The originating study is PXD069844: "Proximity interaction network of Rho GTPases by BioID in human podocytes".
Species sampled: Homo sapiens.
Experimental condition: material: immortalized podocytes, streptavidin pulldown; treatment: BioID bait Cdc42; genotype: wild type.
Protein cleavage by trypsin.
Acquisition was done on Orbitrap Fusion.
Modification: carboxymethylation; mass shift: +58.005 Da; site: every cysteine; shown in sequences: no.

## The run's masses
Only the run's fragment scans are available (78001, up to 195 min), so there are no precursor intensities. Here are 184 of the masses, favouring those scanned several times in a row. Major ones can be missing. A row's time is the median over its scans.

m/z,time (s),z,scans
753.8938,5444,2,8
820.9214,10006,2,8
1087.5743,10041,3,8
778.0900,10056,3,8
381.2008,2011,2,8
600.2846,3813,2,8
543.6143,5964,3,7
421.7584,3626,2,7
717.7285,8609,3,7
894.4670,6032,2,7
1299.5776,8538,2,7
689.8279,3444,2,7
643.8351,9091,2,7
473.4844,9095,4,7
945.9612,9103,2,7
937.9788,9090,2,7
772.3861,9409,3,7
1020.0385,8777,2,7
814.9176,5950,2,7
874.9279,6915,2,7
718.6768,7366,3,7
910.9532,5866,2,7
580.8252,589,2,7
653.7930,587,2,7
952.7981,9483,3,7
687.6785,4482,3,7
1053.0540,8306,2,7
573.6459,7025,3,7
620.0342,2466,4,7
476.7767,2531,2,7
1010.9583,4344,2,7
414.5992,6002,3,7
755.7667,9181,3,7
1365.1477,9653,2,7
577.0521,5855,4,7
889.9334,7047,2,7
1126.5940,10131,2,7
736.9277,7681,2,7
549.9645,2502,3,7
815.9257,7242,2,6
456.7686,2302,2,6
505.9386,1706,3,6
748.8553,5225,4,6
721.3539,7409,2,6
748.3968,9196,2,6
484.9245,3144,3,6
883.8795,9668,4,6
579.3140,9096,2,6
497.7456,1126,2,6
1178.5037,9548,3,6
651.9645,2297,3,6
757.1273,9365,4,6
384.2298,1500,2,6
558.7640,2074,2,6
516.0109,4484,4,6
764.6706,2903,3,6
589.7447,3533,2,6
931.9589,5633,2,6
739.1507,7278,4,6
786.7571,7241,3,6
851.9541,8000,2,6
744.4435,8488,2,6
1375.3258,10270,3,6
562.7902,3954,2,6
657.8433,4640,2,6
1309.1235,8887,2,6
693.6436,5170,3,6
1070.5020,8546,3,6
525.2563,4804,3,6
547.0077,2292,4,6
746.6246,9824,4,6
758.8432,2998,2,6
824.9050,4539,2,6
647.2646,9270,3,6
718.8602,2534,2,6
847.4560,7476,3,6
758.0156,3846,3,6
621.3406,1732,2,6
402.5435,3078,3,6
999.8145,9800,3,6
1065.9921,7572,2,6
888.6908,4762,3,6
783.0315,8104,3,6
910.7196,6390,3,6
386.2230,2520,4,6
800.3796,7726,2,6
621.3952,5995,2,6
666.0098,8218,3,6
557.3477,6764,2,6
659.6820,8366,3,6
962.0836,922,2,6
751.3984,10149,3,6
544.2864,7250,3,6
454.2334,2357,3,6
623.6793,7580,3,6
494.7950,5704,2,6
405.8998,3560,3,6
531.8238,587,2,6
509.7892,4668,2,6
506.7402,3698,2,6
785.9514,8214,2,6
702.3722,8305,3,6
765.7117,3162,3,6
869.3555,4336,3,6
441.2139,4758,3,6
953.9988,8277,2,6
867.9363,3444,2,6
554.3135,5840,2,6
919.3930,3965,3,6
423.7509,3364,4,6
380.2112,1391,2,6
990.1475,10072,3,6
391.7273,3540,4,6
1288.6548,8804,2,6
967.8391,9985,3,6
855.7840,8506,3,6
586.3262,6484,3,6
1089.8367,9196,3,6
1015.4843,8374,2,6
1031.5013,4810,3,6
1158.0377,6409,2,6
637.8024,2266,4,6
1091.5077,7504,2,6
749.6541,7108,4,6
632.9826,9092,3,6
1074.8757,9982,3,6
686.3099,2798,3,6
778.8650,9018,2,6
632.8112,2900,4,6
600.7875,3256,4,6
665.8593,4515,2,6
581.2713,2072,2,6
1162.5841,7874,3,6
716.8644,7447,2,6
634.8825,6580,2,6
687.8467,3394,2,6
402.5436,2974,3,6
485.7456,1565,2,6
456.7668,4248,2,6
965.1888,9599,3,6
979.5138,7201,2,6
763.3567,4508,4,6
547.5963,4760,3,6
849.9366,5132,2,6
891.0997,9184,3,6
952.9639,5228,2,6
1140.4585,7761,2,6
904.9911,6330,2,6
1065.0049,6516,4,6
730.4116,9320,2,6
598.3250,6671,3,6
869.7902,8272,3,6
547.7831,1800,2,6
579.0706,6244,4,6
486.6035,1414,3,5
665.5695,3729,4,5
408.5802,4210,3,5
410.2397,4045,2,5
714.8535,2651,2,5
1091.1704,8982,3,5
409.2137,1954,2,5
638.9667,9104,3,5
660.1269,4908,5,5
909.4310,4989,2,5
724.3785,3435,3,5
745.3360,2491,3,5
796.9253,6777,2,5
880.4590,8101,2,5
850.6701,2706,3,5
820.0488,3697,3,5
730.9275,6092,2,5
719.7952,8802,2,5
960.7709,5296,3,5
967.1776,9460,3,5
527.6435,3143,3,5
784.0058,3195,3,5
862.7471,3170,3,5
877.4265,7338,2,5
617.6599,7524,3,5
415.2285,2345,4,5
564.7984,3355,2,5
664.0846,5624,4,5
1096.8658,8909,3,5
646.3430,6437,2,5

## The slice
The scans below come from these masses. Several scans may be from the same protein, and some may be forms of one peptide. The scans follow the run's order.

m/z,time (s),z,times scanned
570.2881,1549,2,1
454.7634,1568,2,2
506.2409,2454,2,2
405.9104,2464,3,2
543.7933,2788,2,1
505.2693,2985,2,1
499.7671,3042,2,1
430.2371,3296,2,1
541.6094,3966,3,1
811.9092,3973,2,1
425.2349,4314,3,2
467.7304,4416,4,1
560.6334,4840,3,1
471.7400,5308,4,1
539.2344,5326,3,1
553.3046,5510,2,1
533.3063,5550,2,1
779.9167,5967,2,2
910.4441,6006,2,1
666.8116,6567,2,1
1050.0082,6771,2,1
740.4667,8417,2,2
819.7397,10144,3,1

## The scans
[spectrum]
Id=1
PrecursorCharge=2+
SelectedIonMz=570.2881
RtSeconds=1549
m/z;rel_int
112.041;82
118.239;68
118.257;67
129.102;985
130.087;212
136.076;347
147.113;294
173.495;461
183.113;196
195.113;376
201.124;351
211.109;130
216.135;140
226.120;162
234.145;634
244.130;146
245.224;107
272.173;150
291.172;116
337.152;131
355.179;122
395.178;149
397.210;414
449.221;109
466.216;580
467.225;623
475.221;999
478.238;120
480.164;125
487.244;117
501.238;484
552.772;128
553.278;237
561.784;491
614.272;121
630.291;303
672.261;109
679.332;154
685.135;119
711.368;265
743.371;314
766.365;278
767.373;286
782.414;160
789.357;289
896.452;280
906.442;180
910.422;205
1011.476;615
Best hit: KDNASNIYSK
Match confidence: confident
Matched peaks: 129.10 [y1-18] | 130.09 [y1-17] | 136.08 [imm Y] | 147.11 [y1] | 216.14 [a2] | 226.12 [b2-18] | 234.15 [y2] | 244.13 [b2] | 397.21 [y3] | 561.78 [prec-17(2+)] | 630.29 [b6] | 711.37 [y6] | 743.37 [b7] | 782.41 [y7] | 896.45 [y8] | 906.44 [b8] | 1011.48 [y9]

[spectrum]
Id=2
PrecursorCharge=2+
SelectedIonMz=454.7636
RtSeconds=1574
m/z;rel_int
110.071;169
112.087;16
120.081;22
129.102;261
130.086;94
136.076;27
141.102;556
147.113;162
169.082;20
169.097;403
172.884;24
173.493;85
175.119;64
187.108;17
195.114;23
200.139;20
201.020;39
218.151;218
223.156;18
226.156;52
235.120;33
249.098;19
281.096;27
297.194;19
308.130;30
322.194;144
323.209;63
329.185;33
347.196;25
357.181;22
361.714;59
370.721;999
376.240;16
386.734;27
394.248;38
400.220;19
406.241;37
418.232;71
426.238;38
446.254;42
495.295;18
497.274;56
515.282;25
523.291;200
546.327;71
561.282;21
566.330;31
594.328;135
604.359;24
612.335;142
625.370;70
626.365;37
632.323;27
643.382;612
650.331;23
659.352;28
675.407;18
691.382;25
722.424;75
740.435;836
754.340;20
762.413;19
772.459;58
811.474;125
Best hit: PAPPKAEAK
Match confidence: confident
Matched peaks: 129.10 [y1-18] | 130.09 [y1-17] | 141.10 [a2] | 147.11 [y1] | 169.10 [b2] | 195.11 [int PP] | 200.14 [y2-18] | 218.15 [y2] | 226.16 [int PK] | 297.19 [int PKA] | 322.19 [y6(2+)] | 323.21 [int PPK] | 329.19 [y3-18] | 347.20 [y3] | 361.71 [y7-18(2+)] | 370.72 [y7(2+)] | 394.25 [int APPK] | 400.22 [y4-18] | 406.24 [y8(2+)] | 418.23 [y4] | 426.24 [int PKAE] | 446.25 [prec-17(2+)] | 497.27 [int PKAEA] | 523.29 [int PPKAE] | 546.33 [y5] | 594.33 [int PPKAEA] | 625.37 [y6-18] | 643.38 [y6] | 691.38 [b7] | 722.42 [y7-18] | 740.44 [y7] | 762.41 [b8] | 811.47 [y8]

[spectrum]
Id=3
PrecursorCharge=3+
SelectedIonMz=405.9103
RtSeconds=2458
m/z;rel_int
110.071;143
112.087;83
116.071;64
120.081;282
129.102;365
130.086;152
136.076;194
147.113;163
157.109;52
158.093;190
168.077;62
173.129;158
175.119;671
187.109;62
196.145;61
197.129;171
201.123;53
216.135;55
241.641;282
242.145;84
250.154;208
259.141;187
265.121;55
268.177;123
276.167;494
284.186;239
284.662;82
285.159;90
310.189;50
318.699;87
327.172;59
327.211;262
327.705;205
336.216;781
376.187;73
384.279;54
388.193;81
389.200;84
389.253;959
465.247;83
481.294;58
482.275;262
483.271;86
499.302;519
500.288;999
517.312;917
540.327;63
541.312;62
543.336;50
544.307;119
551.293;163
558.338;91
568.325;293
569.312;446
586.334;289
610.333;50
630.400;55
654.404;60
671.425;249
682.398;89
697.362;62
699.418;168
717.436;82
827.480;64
Best hit: [Carbamyl]-RIVSSIQTLR
Match confidence: leaning
Matched peaks: 112.09 [imm R-17] | 157.11 [y1-18] | 158.09 [y1-17] | 173.13 [int SI-28] | 175.12 [y1] | 187.11 [int VS] | 201.12 [int SI] | 241.64 [b4-17(2+)] | 250.15 [b4(2+)] | 284.66 [b5-18(2+)] | 285.16 [b5-17(2+)] | 384.28 [a3] | 389.25 [y3] | 481.29 [b4-18] | 482.28 [b4-17] | 499.30 [b4] | 500.29 [y4-17] | 517.31 [y4] | 558.34 [a5] | 568.33 [b5-18] | 569.31 [b5-17] | 586.33 [b5] | 630.40 [y5] | 671.43 [a6] | 682.40 [b6-17] | 699.42 [b6] | 717.44 [y6] | 827.48 [b7]

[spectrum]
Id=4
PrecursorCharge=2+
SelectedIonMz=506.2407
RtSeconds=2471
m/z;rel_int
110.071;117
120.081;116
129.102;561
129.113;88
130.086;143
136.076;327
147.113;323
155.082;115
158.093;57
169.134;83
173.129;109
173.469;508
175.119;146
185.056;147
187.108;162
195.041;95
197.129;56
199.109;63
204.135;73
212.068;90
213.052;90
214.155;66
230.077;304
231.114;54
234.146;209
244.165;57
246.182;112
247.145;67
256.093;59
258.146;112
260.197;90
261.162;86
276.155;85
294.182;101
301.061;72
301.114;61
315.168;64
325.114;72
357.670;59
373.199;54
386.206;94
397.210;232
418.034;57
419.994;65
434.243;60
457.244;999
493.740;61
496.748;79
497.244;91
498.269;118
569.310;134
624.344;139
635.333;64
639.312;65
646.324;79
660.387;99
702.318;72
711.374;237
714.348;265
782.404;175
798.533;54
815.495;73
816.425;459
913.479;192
Compared with scan 1, this peptide measures about 128.09 Da lighter. The peaks in common include that scan's y1, y2, y3, y6 and y7.
Best hit: DNASNIYSK
Match confidence: confident
Matched peaks: 129.10 [y1-18] | 130.09 [y1-17] | 136.08 [imm Y] | 147.11 [y1] | 212.07 [b2-18] | 213.05 [b2-17] | 230.08 [b2] | 234.15 [y2] | 301.11 [b3] | 315.17 [int SNI] | 386.21 [int ASNI] | 397.21 [y3] | 497.24 [prec-18(2+)] | 624.34 [y5] | 711.37 [y6] | 782.40 [y7]

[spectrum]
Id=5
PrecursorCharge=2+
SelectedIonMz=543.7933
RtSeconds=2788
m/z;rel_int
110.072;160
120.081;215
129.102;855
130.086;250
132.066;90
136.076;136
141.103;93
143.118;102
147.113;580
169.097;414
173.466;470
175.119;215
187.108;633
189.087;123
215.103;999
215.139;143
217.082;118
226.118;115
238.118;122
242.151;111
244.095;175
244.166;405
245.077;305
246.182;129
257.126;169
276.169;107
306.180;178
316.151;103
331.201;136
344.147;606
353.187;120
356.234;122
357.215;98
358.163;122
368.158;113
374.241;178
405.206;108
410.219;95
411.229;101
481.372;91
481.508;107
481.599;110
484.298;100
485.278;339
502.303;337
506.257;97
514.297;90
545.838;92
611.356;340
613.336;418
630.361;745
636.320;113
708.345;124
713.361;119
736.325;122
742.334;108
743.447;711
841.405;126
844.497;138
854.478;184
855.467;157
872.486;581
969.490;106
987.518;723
Best hit: VDELQQQVK
Match confidence: confident
Matched peaks: 129.10 [y1-18] | 130.09 [y1-17] | 147.11 [y1] | 187.11 [a2] | 215.10 [b2] | 217.08 [int DE-28] | 242.15 [int LQ] | 245.08 [int DE] | 246.18 [y2] | 257.13 [int QQ] | 316.15 [a3] | 344.15 [b3] | 356.23 [y3-18] | 357.22 [y3-17] | 358.16 [int DEL] | 374.24 [y3] | 485.28 [y4-17] | 502.30 [y4] | 613.34 [y5-17] | 630.36 [y5] | 743.45 [y6] | 841.41 [b7] | 854.48 [y7-18] | 855.47 [y7-17] | 872.49 [y7] | 969.49 [y8-18] | 987.52 [y8]

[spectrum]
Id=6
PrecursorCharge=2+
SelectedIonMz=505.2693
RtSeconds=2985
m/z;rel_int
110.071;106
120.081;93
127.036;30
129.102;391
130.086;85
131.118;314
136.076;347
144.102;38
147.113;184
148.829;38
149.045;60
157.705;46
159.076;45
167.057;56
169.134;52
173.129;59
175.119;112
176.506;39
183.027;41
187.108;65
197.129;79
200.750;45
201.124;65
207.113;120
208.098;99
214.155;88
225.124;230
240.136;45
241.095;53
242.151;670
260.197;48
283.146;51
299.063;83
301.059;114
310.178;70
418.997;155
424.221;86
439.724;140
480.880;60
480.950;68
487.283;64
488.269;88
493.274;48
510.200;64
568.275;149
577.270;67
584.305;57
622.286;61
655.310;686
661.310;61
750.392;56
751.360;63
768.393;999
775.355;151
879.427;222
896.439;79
Best hit: IQISGSNYK
Match confidence: confident
Matched peaks: 129.10 [y1-18] | 130.09 [y1-17] | 136.08 [imm Y] | 147.11 [y1] | 173.13 [int IS-28] | 201.12 [int IS] | 214.16 [a2] | 225.12 [b2-17] | 242.15 [b2] | 310.18 [y2] | 424.22 [y3] | 439.72 [y8-18(2+)] | 568.28 [y5] | 655.31 [y6] | 751.36 [y7-17] | 768.39 [y7] | 879.43 [y8-17]

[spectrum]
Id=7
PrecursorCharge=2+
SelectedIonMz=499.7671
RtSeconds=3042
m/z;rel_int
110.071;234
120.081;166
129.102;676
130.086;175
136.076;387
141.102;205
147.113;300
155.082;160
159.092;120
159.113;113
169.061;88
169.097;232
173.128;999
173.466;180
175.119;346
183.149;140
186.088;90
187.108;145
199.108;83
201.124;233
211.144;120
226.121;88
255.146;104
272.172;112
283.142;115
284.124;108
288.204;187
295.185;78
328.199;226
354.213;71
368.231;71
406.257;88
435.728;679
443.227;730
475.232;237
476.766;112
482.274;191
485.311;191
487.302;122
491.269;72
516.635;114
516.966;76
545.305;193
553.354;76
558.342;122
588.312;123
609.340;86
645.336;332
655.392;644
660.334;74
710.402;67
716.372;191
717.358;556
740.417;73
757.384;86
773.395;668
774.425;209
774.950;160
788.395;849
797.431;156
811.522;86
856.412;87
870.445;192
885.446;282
Best hit: LPAGDLQER
Match confidence: confident
Matched peaks: 175.12 [y1] | 183.15 [a2] | 211.14 [b2] | 226.12 [int PAG] | 443.23 [y8(2+)] | 545.31 [y4] | 660.33 [y5] | 717.36 [y6] | 788.40 [y7] | 885.45 [y8]

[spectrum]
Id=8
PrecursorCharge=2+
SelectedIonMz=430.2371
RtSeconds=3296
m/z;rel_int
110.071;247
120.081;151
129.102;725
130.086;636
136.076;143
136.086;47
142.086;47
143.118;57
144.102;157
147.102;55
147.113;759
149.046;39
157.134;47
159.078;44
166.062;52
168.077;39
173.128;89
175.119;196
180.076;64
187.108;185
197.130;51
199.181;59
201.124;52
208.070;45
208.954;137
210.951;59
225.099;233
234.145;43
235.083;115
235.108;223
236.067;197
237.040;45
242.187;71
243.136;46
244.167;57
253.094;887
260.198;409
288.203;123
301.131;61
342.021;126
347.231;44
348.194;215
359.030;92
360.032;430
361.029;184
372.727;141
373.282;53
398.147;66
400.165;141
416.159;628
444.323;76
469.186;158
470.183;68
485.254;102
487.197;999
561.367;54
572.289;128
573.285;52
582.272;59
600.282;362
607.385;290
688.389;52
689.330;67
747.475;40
Best hit: DHYAIIK
Match confidence: confident
Matched peaks: 110.07 [imm H] | 129.10 [y1-18] | 130.09 [y1-17] | 136.08 [imm Y] | 147.11 [y1] | 225.10 [a2] | 235.08 [b2-18] | 235.11 [int YA] | 242.19 [y2-18] | 253.09 [b2] | 260.20 [y2] | 301.13 [int HY] | 348.19 [int YAI] | 372.73 [y6(2+)] | 373.28 [y3] | 398.15 [b3-18] | 416.16 [b3] | 444.32 [y4] | 469.19 [b4-18] | 485.25 [int HYAI] | 487.20 [b4] | 572.29 [a5] | 582.27 [b5-18] | 600.28 [b5] | 607.39 [y5]

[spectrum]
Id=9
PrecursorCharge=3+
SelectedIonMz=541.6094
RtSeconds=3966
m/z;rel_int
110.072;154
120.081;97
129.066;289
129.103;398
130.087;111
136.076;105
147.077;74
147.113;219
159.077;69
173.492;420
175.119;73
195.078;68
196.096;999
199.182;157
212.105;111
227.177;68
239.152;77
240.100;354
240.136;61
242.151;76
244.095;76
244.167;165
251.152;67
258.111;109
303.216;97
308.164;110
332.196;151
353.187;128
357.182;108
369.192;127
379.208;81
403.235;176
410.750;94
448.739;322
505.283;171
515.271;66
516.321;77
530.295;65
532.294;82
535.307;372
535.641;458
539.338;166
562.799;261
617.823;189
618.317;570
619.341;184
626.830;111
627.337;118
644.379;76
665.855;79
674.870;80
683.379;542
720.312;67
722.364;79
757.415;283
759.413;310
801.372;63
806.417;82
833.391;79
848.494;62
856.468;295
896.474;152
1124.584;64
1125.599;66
Best hit: EQLQDLHDQIAGQK
Match confidence: confident
Matched peaks: 110.07 [imm H] | 129.10 [y1-18] | 130.09 [y1-17] | 147.11 [y1] | 240.10 [b2-18] | 242.15 [int IAG] | 258.11 [b2] | 332.20 [y3] | 353.19 [b3-18] | 357.18 [int LQD] | 403.24 [y4] | 448.74 [y8(2+)] | 505.28 [y9(2+)] | 516.32 [y5] | 562.80 [y10(2+)] | 617.82 [y11-18(2+)] | 618.32 [y11-17(2+)] | 626.83 [y11(2+)] | 627.34 [y11(2+) iso1] | 644.38 [y6] | 683.38 [y12(2+)] | 759.41 [y7] | 896.47 [y8] | 1124.58 [y10]

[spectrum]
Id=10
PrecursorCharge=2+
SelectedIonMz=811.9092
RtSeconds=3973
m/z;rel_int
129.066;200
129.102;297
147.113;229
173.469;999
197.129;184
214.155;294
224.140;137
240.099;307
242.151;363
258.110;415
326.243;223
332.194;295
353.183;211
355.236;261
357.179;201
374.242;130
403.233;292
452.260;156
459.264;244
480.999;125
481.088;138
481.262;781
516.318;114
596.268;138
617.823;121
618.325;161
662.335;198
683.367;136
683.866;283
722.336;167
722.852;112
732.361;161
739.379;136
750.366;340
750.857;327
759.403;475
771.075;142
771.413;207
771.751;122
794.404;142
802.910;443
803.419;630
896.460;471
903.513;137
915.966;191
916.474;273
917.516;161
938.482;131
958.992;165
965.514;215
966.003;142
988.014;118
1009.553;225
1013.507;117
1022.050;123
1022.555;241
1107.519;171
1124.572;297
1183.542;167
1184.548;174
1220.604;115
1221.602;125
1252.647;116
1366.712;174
The same neutral mass as scan 9, in a different charge state and at about the same time. Shared peaks include that scan's y1, y3, y4, y5, y7, y8, y10 and y12(2+).
Best hit: EQLQDLHDQIAGQK
Match confidence: confident
Matched peaks: 129.10 [y1-18] | 147.11 [y1] | 240.10 [b2-18] | 242.15 [int IAG] | 258.11 [b2] | 332.19 [y3] | 353.18 [b3-18] | 357.18 [int LQD] | 403.23 [y4] | 516.32 [y5] | 596.27 [b5-18] | 617.82 [y11-18(2+)] | 618.33 [y11-18(2+) iso1] | 683.37 [y12(2+)] | 759.40 [y7] | 802.91 [prec-18(2+)] | 803.42 [prec-17(2+)] | 896.46 [y8] | 1009.55 [y9] | 1107.52 [b9] | 1124.57 [y10] | 1220.60 [b10] | 1221.60 [b10 iso1] | 1252.65 [y11]

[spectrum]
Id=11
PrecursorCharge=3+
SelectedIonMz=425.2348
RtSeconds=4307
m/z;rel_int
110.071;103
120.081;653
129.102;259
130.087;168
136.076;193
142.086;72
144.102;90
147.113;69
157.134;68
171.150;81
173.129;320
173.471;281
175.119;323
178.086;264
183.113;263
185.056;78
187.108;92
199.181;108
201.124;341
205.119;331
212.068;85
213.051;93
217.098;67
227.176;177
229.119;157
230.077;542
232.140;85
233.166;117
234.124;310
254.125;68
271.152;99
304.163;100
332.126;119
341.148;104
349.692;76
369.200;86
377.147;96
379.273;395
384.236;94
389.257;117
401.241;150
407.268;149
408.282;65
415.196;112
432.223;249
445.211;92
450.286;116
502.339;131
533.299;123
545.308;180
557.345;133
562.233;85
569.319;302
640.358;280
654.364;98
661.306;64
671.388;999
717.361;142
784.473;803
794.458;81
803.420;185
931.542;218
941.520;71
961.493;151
Relative to scan 7, the neutral mass is about 275.16 Da heavier. Recurring here: that scan's y1, y4 and y6.
Best hit: FKLPAGDLQER
Match confidence: confident
Matched peaks: 120.08 [imm F] | 175.12 [y1] | 304.16 [y2] | 389.26 [b3] | 415.20 [y3-17] | 432.22 [y3] | 545.31 [y4] | 557.35 [b5] | 717.36 [y6]
Likely interfering peptide: LSLGTYASLHGR, charge 3, m/z 425.57; its peaks: 201.12 [b2] | 232.14 [y2] | 369.20 [y3] | 569.32 [y5] | 640.36 [y6] | 803.42 [y7] | 961.49 [y9]

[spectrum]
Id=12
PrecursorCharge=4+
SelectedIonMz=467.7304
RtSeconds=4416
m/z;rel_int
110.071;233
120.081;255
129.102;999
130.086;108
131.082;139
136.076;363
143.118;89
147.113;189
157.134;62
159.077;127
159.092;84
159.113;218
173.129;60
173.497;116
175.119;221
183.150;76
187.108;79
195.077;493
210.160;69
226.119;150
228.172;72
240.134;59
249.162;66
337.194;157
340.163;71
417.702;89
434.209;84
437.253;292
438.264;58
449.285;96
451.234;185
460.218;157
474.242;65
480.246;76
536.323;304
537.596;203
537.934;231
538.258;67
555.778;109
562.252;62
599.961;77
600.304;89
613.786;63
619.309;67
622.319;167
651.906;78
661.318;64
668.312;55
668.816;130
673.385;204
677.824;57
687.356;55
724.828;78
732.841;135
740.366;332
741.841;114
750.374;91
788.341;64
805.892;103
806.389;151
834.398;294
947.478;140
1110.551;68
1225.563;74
Best hit: ASVKEQDYLCHVYVR
Match confidence: confident
Matched peaks: 110.07 [imm H] | 131.08 [a2] | 136.08 [imm Y] | 159.08 [b2] | 159.11 [int SV-28] | 175.12 [y1] | 187.11 [int SV] | 228.17 [int VK] | 240.13 [b3-18] | 337.19 [y5(2+)] | 417.70 [y6(2+)] | 437.25 [y3] | 474.24 [y7(2+)] | 536.32 [y4] | 537.60 [y12(3+)] | 537.93 [y12(3+) iso1] | 555.78 [y8(2+)] | 668.31 [y10-18(2+)] | 668.82 [y10-17(2+)] | 673.39 [y5] | 732.84 [y11-18(2+)] | 740.37 [b7-18] | 741.84 [y11(2+)] | 805.89 [y12(2+)] | 806.39 [y12(2+) iso1] | 834.40 [y6] | 947.48 [y7] | 1110.55 [y8] | 1225.56 [y9]

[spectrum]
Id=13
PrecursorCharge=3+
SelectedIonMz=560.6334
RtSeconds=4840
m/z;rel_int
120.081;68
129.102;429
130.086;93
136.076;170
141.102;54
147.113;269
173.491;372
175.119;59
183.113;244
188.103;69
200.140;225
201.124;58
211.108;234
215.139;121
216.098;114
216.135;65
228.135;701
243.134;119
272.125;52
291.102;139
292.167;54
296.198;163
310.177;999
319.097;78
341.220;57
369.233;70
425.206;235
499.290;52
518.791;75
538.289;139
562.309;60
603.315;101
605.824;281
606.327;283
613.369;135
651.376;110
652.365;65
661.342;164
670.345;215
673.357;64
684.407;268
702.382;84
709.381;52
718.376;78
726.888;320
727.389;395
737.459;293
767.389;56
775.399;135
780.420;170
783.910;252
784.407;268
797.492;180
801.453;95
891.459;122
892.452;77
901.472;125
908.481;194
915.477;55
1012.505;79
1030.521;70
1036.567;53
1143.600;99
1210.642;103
Best hit: LNLESSKQELIDYK
Match confidence: confident
Matched peaks: 129.10 [y1-18] | 130.09 [y1-17] | 136.08 [imm Y] | 147.11 [y1] | 200.14 [a2] | 211.11 [b2-17] | 215.14 [int LE-28] | 216.14 [int SK] | 228.14 [b2] | 243.13 [int LE] | 292.17 [y2-18] | 310.18 [y2] | 341.22 [b3] | 425.21 [y3] | 499.29 [int KQEL] | 518.79 [y8(2+)] | 538.29 [y4] | 562.31 [y9(2+)] | 605.82 [y10(2+)] | 606.33 [y10(2+) iso1] | 651.38 [y5] | 661.34 [y11-18(2+)] | 670.35 [y11(2+)] | 718.38 [y12-17(2+)] | 726.89 [y12(2+)] | 727.39 [y12(2+) iso1] | 775.40 [y13-17(2+)] | 780.42 [y6] | 783.91 [y13(2+)] | 784.41 [y13(2+) iso1] | 891.46 [y7-17] | 908.48 [y7] | 1012.51 [b9-17] | 1036.57 [y8] | 1210.64 [y10]

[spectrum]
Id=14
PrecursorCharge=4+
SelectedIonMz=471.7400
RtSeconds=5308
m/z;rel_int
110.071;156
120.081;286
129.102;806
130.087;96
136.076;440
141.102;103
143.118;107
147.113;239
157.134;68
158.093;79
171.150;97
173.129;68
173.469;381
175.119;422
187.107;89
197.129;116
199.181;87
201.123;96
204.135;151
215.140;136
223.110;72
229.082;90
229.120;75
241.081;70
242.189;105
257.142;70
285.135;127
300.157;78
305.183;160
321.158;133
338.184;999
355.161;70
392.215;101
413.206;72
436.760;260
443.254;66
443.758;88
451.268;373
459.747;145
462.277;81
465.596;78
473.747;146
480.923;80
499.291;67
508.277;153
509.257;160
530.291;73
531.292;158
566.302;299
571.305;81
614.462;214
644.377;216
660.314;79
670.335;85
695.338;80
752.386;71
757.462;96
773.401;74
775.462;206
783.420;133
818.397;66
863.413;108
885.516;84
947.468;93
Best hit: LKQEFHYIEEDLYR via the M+1 peak
Match confidence: confident
Matched peaks: 110.07 [imm H] | 120.08 [imm F] | 136.08 [imm Y] | 158.09 [y1-17] | 175.12 [y1] | 242.19 [b2] | 321.16 [y2-17] | 338.18 [y2] | 392.22 [b6(2+)] | 413.21 [y9(3+)] | 451.27 [y3] | 473.75 [b7(2+)] | 499.29 [b4] | 530.29 [b8(2+)] | 566.30 [y4] | 695.34 [y5] | 773.40 [b12(2+)] | 783.42 [b6]

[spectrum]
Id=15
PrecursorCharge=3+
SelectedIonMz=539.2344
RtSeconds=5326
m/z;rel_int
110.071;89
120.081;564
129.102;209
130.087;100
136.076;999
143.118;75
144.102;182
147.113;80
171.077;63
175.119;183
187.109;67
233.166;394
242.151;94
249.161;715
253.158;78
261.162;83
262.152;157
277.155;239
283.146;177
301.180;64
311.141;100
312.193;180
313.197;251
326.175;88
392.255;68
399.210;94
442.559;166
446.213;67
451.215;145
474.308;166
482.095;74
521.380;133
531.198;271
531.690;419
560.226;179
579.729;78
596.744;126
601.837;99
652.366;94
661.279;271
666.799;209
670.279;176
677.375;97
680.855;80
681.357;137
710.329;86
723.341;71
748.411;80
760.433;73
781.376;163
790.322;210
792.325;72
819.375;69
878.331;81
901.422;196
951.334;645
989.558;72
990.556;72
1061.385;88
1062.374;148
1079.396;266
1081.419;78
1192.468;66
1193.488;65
Best hit: LYFLQCETCHSR
Match confidence: confident
Matched peaks: 110.07 [imm H] | 120.08 [imm F] | 136.08 [imm Y] | 175.12 [y1] | 233.17 [int FL-28] | 242.15 [int LQ] | 249.16 [a2] | 261.16 [int FL] | 262.15 [y2] | 277.16 [b2] | 283.15 [int YF-28] | 311.14 [int YF] | 399.21 [y3] | 531.20 [y8-18(2+)] | 531.69 [y8-17(2+)] | 560.23 [y4] | 596.74 [y9(2+)] | 661.28 [y5] | 670.28 [y10(2+)] | 790.32 [y6] | 951.33 [y7] | 1061.39 [y8-18] | 1062.37 [y8-17] | 1079.40 [y8] | 1192.47 [y9]

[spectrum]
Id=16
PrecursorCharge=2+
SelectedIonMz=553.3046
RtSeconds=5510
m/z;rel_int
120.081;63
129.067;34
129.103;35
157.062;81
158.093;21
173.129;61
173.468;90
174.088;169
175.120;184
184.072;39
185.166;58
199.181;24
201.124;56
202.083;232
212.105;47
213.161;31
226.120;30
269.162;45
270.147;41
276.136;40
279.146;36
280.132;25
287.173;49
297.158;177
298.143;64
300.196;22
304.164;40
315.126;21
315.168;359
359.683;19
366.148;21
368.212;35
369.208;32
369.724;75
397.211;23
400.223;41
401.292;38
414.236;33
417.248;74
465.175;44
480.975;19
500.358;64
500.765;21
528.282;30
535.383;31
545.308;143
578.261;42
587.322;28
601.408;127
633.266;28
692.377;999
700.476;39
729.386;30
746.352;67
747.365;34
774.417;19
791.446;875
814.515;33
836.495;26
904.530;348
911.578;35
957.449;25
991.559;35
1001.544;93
Best hit: NSLVFQLER
Match confidence: confident
Matched peaks: 120.08 [imm F] | 158.09 [y1-17] | 173.13 [int SL-28] | 174.09 [a2] | 175.12 [y1] | 184.07 [b2-18] | 185.17 [int LV-28] | 201.12 [int SL] | 202.08 [b2] | 213.16 [int LV] | 276.14 [int FQ] | 287.17 [a3] | 297.16 [b3-18] | 298.14 [b3-17] | 304.16 [y2] | 315.17 [b3] | 397.21 [b4-17] | 400.22 [y3-17] | 414.24 [b4] | 417.25 [y3] | 528.28 [y4-17] | 545.31 [y4] | 692.38 [y5] | 774.42 [y6-17] | 791.45 [y6] | 904.53 [y7] | 991.56 [y8]
Likely interfering peptide: IPDHDPAPNVTVLLR, charge 3, m/z 552.97; its peaks: 401.29 [y3] | 500.36 [y4] | 578.26 [b5] | 601.41 [y5] | 700.48 [y6] | 746.35 [b7] | 814.52 [y7] | 911.58 [y8] | 957.45 [b9]

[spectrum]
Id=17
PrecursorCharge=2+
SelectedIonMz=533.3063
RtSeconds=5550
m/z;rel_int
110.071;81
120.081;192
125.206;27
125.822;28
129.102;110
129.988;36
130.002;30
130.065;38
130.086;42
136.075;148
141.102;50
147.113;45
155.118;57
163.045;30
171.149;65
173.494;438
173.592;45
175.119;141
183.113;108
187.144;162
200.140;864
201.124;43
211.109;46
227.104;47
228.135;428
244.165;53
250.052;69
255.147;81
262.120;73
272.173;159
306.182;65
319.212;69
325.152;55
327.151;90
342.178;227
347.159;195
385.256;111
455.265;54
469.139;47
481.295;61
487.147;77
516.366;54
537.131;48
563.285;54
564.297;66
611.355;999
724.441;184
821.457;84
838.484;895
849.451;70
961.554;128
Best hit: NINLPEIPR
Match confidence: confident
Matched peaks: 175.12 [y1] | 200.14 [a2] | 211.11 [b2-17] | 227.10 [int PE] | 228.14 [b2] | 255.15 [y2-17] | 272.17 [y2] | 306.18 [y5(2+)] | 325.15 [b3-17] | 342.18 [b3] | 385.26 [y3] | 455.27 [b4] | 611.36 [y5] | 724.44 [y6] | 821.46 [y7-17] | 838.48 [y7]

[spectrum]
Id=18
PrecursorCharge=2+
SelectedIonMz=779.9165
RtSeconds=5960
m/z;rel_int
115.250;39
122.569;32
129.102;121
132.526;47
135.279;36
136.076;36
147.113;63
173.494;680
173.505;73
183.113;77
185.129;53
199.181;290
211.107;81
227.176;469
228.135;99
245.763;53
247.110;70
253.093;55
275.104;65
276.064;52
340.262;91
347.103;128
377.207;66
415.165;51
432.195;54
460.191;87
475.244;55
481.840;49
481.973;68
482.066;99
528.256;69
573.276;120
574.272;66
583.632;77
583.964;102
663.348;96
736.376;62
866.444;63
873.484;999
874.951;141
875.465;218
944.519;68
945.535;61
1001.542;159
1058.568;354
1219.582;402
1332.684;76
Best hit: LLLCGGAPLSATTQR
Match confidence: confident
Matched peaks: 199.18 [a2] | 227.18 [b2] | 276.06 [int CGG] | 340.26 [b3] | 347.10 [int CGGA] | 663.35 [y6] | 873.48 [y8] | 944.52 [y9] | 1001.54 [y10] | 1058.57 [y11] | 1219.58 [y12]

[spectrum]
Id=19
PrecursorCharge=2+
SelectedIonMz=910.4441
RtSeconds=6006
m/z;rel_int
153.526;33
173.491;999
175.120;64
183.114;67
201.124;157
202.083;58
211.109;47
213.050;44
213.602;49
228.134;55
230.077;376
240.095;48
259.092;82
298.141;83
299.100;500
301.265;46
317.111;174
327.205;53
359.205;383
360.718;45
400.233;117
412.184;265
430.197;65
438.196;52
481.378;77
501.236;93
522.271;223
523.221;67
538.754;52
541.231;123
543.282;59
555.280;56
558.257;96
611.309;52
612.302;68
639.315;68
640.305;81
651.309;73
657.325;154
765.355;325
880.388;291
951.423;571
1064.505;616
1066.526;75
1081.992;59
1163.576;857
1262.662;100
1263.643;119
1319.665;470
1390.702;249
Best hit: NDSLAGVVIADNEYPSR
Match confidence: confident
Matched peaks: 175.12 [y1] | 183.11 [int SL-18] | 201.12 [int SL] | 202.08 [a2] | 213.05 [b2-17] | 228.13 [int AGV] | 230.08 [b2] | 299.10 [b3-18] | 317.11 [b3] | 327.21 [int AGVV] | 359.21 [y3] | 412.18 [b4-18] | 430.20 [b4] | 501.24 [b5] | 522.27 [y4] | 541.23 [b6-17] | 558.26 [b6] | 639.32 [b7-18] | 640.31 [b7-17] | 651.31 [y5] | 657.33 [b7] | 765.36 [y6] | 880.39 [y7] | 951.42 [y8] | 1064.51 [y9] | 1163.58 [y10] | 1319.67 [y12] | 1390.70 [y13]

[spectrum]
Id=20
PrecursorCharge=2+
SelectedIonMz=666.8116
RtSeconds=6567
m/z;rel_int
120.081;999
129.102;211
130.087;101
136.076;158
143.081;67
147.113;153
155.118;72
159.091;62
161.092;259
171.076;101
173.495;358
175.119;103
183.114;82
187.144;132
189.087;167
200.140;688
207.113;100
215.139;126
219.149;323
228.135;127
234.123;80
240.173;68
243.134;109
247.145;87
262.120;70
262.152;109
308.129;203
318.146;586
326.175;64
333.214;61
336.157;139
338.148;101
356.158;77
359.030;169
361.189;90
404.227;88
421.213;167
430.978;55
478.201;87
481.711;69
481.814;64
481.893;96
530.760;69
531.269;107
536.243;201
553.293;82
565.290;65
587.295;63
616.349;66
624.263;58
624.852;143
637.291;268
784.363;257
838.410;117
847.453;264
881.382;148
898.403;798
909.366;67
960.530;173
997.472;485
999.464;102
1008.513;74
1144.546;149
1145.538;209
Best hit: TSFVNFTDICK
Match confidence: confident
Matched peaks: 120.08 [imm F] | 129.10 [y1-18] | 130.09 [y1-17] | 147.11 [y1] | 161.09 [a2] | 171.08 [b2-18] | 189.09 [b2] | 219.15 [int FV-28] | 234.12 [int NF-28] | 247.15 [int FV] | 262.12 [int NF] | 308.13 [y2] | 318.15 [b3-18] | 336.16 [b3] | 361.19 [int FVN] | 421.21 [y3] | 536.24 [y4] | 637.29 [y5] | 784.36 [y6] | 881.38 [y7-17] | 898.40 [y7] | 997.47 [y8] | 1144.55 [y9]

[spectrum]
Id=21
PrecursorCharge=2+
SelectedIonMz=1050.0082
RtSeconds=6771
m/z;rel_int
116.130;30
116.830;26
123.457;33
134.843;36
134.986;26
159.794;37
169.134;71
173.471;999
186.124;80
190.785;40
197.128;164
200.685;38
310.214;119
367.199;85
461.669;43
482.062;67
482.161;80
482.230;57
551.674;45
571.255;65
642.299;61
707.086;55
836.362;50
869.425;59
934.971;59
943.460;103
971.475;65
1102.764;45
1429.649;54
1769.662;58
Best hit: NVPVLFNDTETNLAGM[Oxidation]YGK
Match confidence: fairly confident
Matched peaks: 186.12 [a2] | 367.20 [y3] | 571.26 [y5] | 642.30 [y6] | 869.43 [y8] | 943.46 [y17(2+)] | 1429.65 [y13]

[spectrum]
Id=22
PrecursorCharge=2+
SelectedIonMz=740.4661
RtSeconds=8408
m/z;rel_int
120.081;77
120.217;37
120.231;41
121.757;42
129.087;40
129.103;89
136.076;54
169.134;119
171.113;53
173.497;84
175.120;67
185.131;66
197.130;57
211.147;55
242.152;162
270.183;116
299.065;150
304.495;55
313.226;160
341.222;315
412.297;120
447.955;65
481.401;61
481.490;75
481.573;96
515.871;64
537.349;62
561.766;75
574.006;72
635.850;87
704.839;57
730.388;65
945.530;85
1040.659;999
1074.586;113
Best hit: VGLAVPILSTVAALR
Match confidence: fairly confident
Matched peaks: 129.10 [a2] | 169.13 [int VP-28] | 171.11 [int GL] | 175.12 [y1] | 185.13 [int LA] | 197.13 [int VP] | 211.15 [int PI] | 242.15 [int GLA] | 270.18 [b3] | 313.23 [a4] | 341.22 [b4] | 537.35 [b6] | 1040.66 [y10]

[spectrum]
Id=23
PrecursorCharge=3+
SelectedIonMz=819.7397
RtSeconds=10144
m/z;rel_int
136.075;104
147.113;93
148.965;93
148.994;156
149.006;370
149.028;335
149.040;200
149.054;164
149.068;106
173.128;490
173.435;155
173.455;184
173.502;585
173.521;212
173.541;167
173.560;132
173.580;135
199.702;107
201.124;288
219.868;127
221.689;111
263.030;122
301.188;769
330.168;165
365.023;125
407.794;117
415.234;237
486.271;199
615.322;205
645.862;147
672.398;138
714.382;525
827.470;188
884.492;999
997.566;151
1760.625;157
Best hit: SIEWDLEDLEETIGIVEANPGK
Match confidence: fairly confident
Matched peaks: 147.11 [y1] | 173.13 [a2] | 201.12 [b2] | 301.19 [y3] | 330.17 [b3] | 415.23 [y4] | 486.27 [y5] | 615.32 [y6] | 714.38 [y7] | 827.47 [y8] | 884.49 [y9] | 997.57 [y10]

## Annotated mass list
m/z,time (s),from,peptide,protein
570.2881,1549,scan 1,KDNASNIYSK,GOLGA5
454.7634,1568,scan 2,PAPPKAEAK,RPL23A
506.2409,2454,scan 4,DNASNIYSK,GOLGA5
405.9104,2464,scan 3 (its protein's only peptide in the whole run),[Carbamyl]-RIVSSIQTLR (uncertain),"EPHA6, if the peptide is right (rests on one peptide)"
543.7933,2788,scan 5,VDELQQQVK,GOLGA5
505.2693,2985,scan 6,IQISGSNYK,XIAP
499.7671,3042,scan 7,LPAGDLQER,STX10
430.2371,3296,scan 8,DHYAIIK,RPL23A
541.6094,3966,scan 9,EQLQDLHDQIAGQK,GOLGA5
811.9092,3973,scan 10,EQLQDLHDQIAGQK,GOLGA5
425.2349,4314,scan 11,FKLPAGDLQER,STX10
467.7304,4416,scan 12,ASVKEQDYLCHVYVR,YKT6
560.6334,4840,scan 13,LNLESSKQELIDYK,GOLGA5
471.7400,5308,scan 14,LKQEFHYIEEDLYR via the M+1 peak,GOLGA5
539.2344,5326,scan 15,LYFLQCETCHSR,EIF2S2
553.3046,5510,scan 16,NSLVFQLER,GOLGA5
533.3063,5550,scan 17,NINLPEIPR,ARPIN (or a close relative)
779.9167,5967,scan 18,LLLCGGAPLSATTQR,ACSL3
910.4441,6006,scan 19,NDSLAGVVIADNEYPSR,YKT6
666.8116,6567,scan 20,TSFVNFTDICK,EIF2S2
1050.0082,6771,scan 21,NVPVLFNDTETNLAGM[Oxidation]YGK,GOLGA5
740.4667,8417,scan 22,VGLAVPILSTVAALR,USP43
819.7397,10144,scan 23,SIEWDLEDLEETIGIVEANPGK,STX10

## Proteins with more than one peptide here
- Scans 1, 4, 5, 9, 10, 13, 14, 16 and 21: 8 peptides of Golgin subfamily A member 5 (GOLGA5, Q8TBA6). These scans cover residues 29-38, 407-415, 419-432, 512-525, 538-551, 613-621 and 654-672 of its 731 residues.
- Scans 2 and 8: 2 peptides of Large ribosomal subunit protein uL23 (RPL23A, P62750). These scans cover residues 10-18 and 72-78 of its 156 residues.
- Scans 7, 11 and 23: 3 peptides of Syntaxin-10 (STX10, O60499). These scans cover residues 56-88 of its 249 residues.
- Scans 12 and 19: 2 peptides of Synaptobrevin homolog YKT6 (YKT6, O15498). These scans cover residues 57-88 of its 198 residues.
- Scans 15 and 20: 2 peptides of Eukaryotic translation initiation factor 2 subunit 2 (EIF2S2, P20042). These scans cover residues 217-227 and 297-308 of its 333 residues.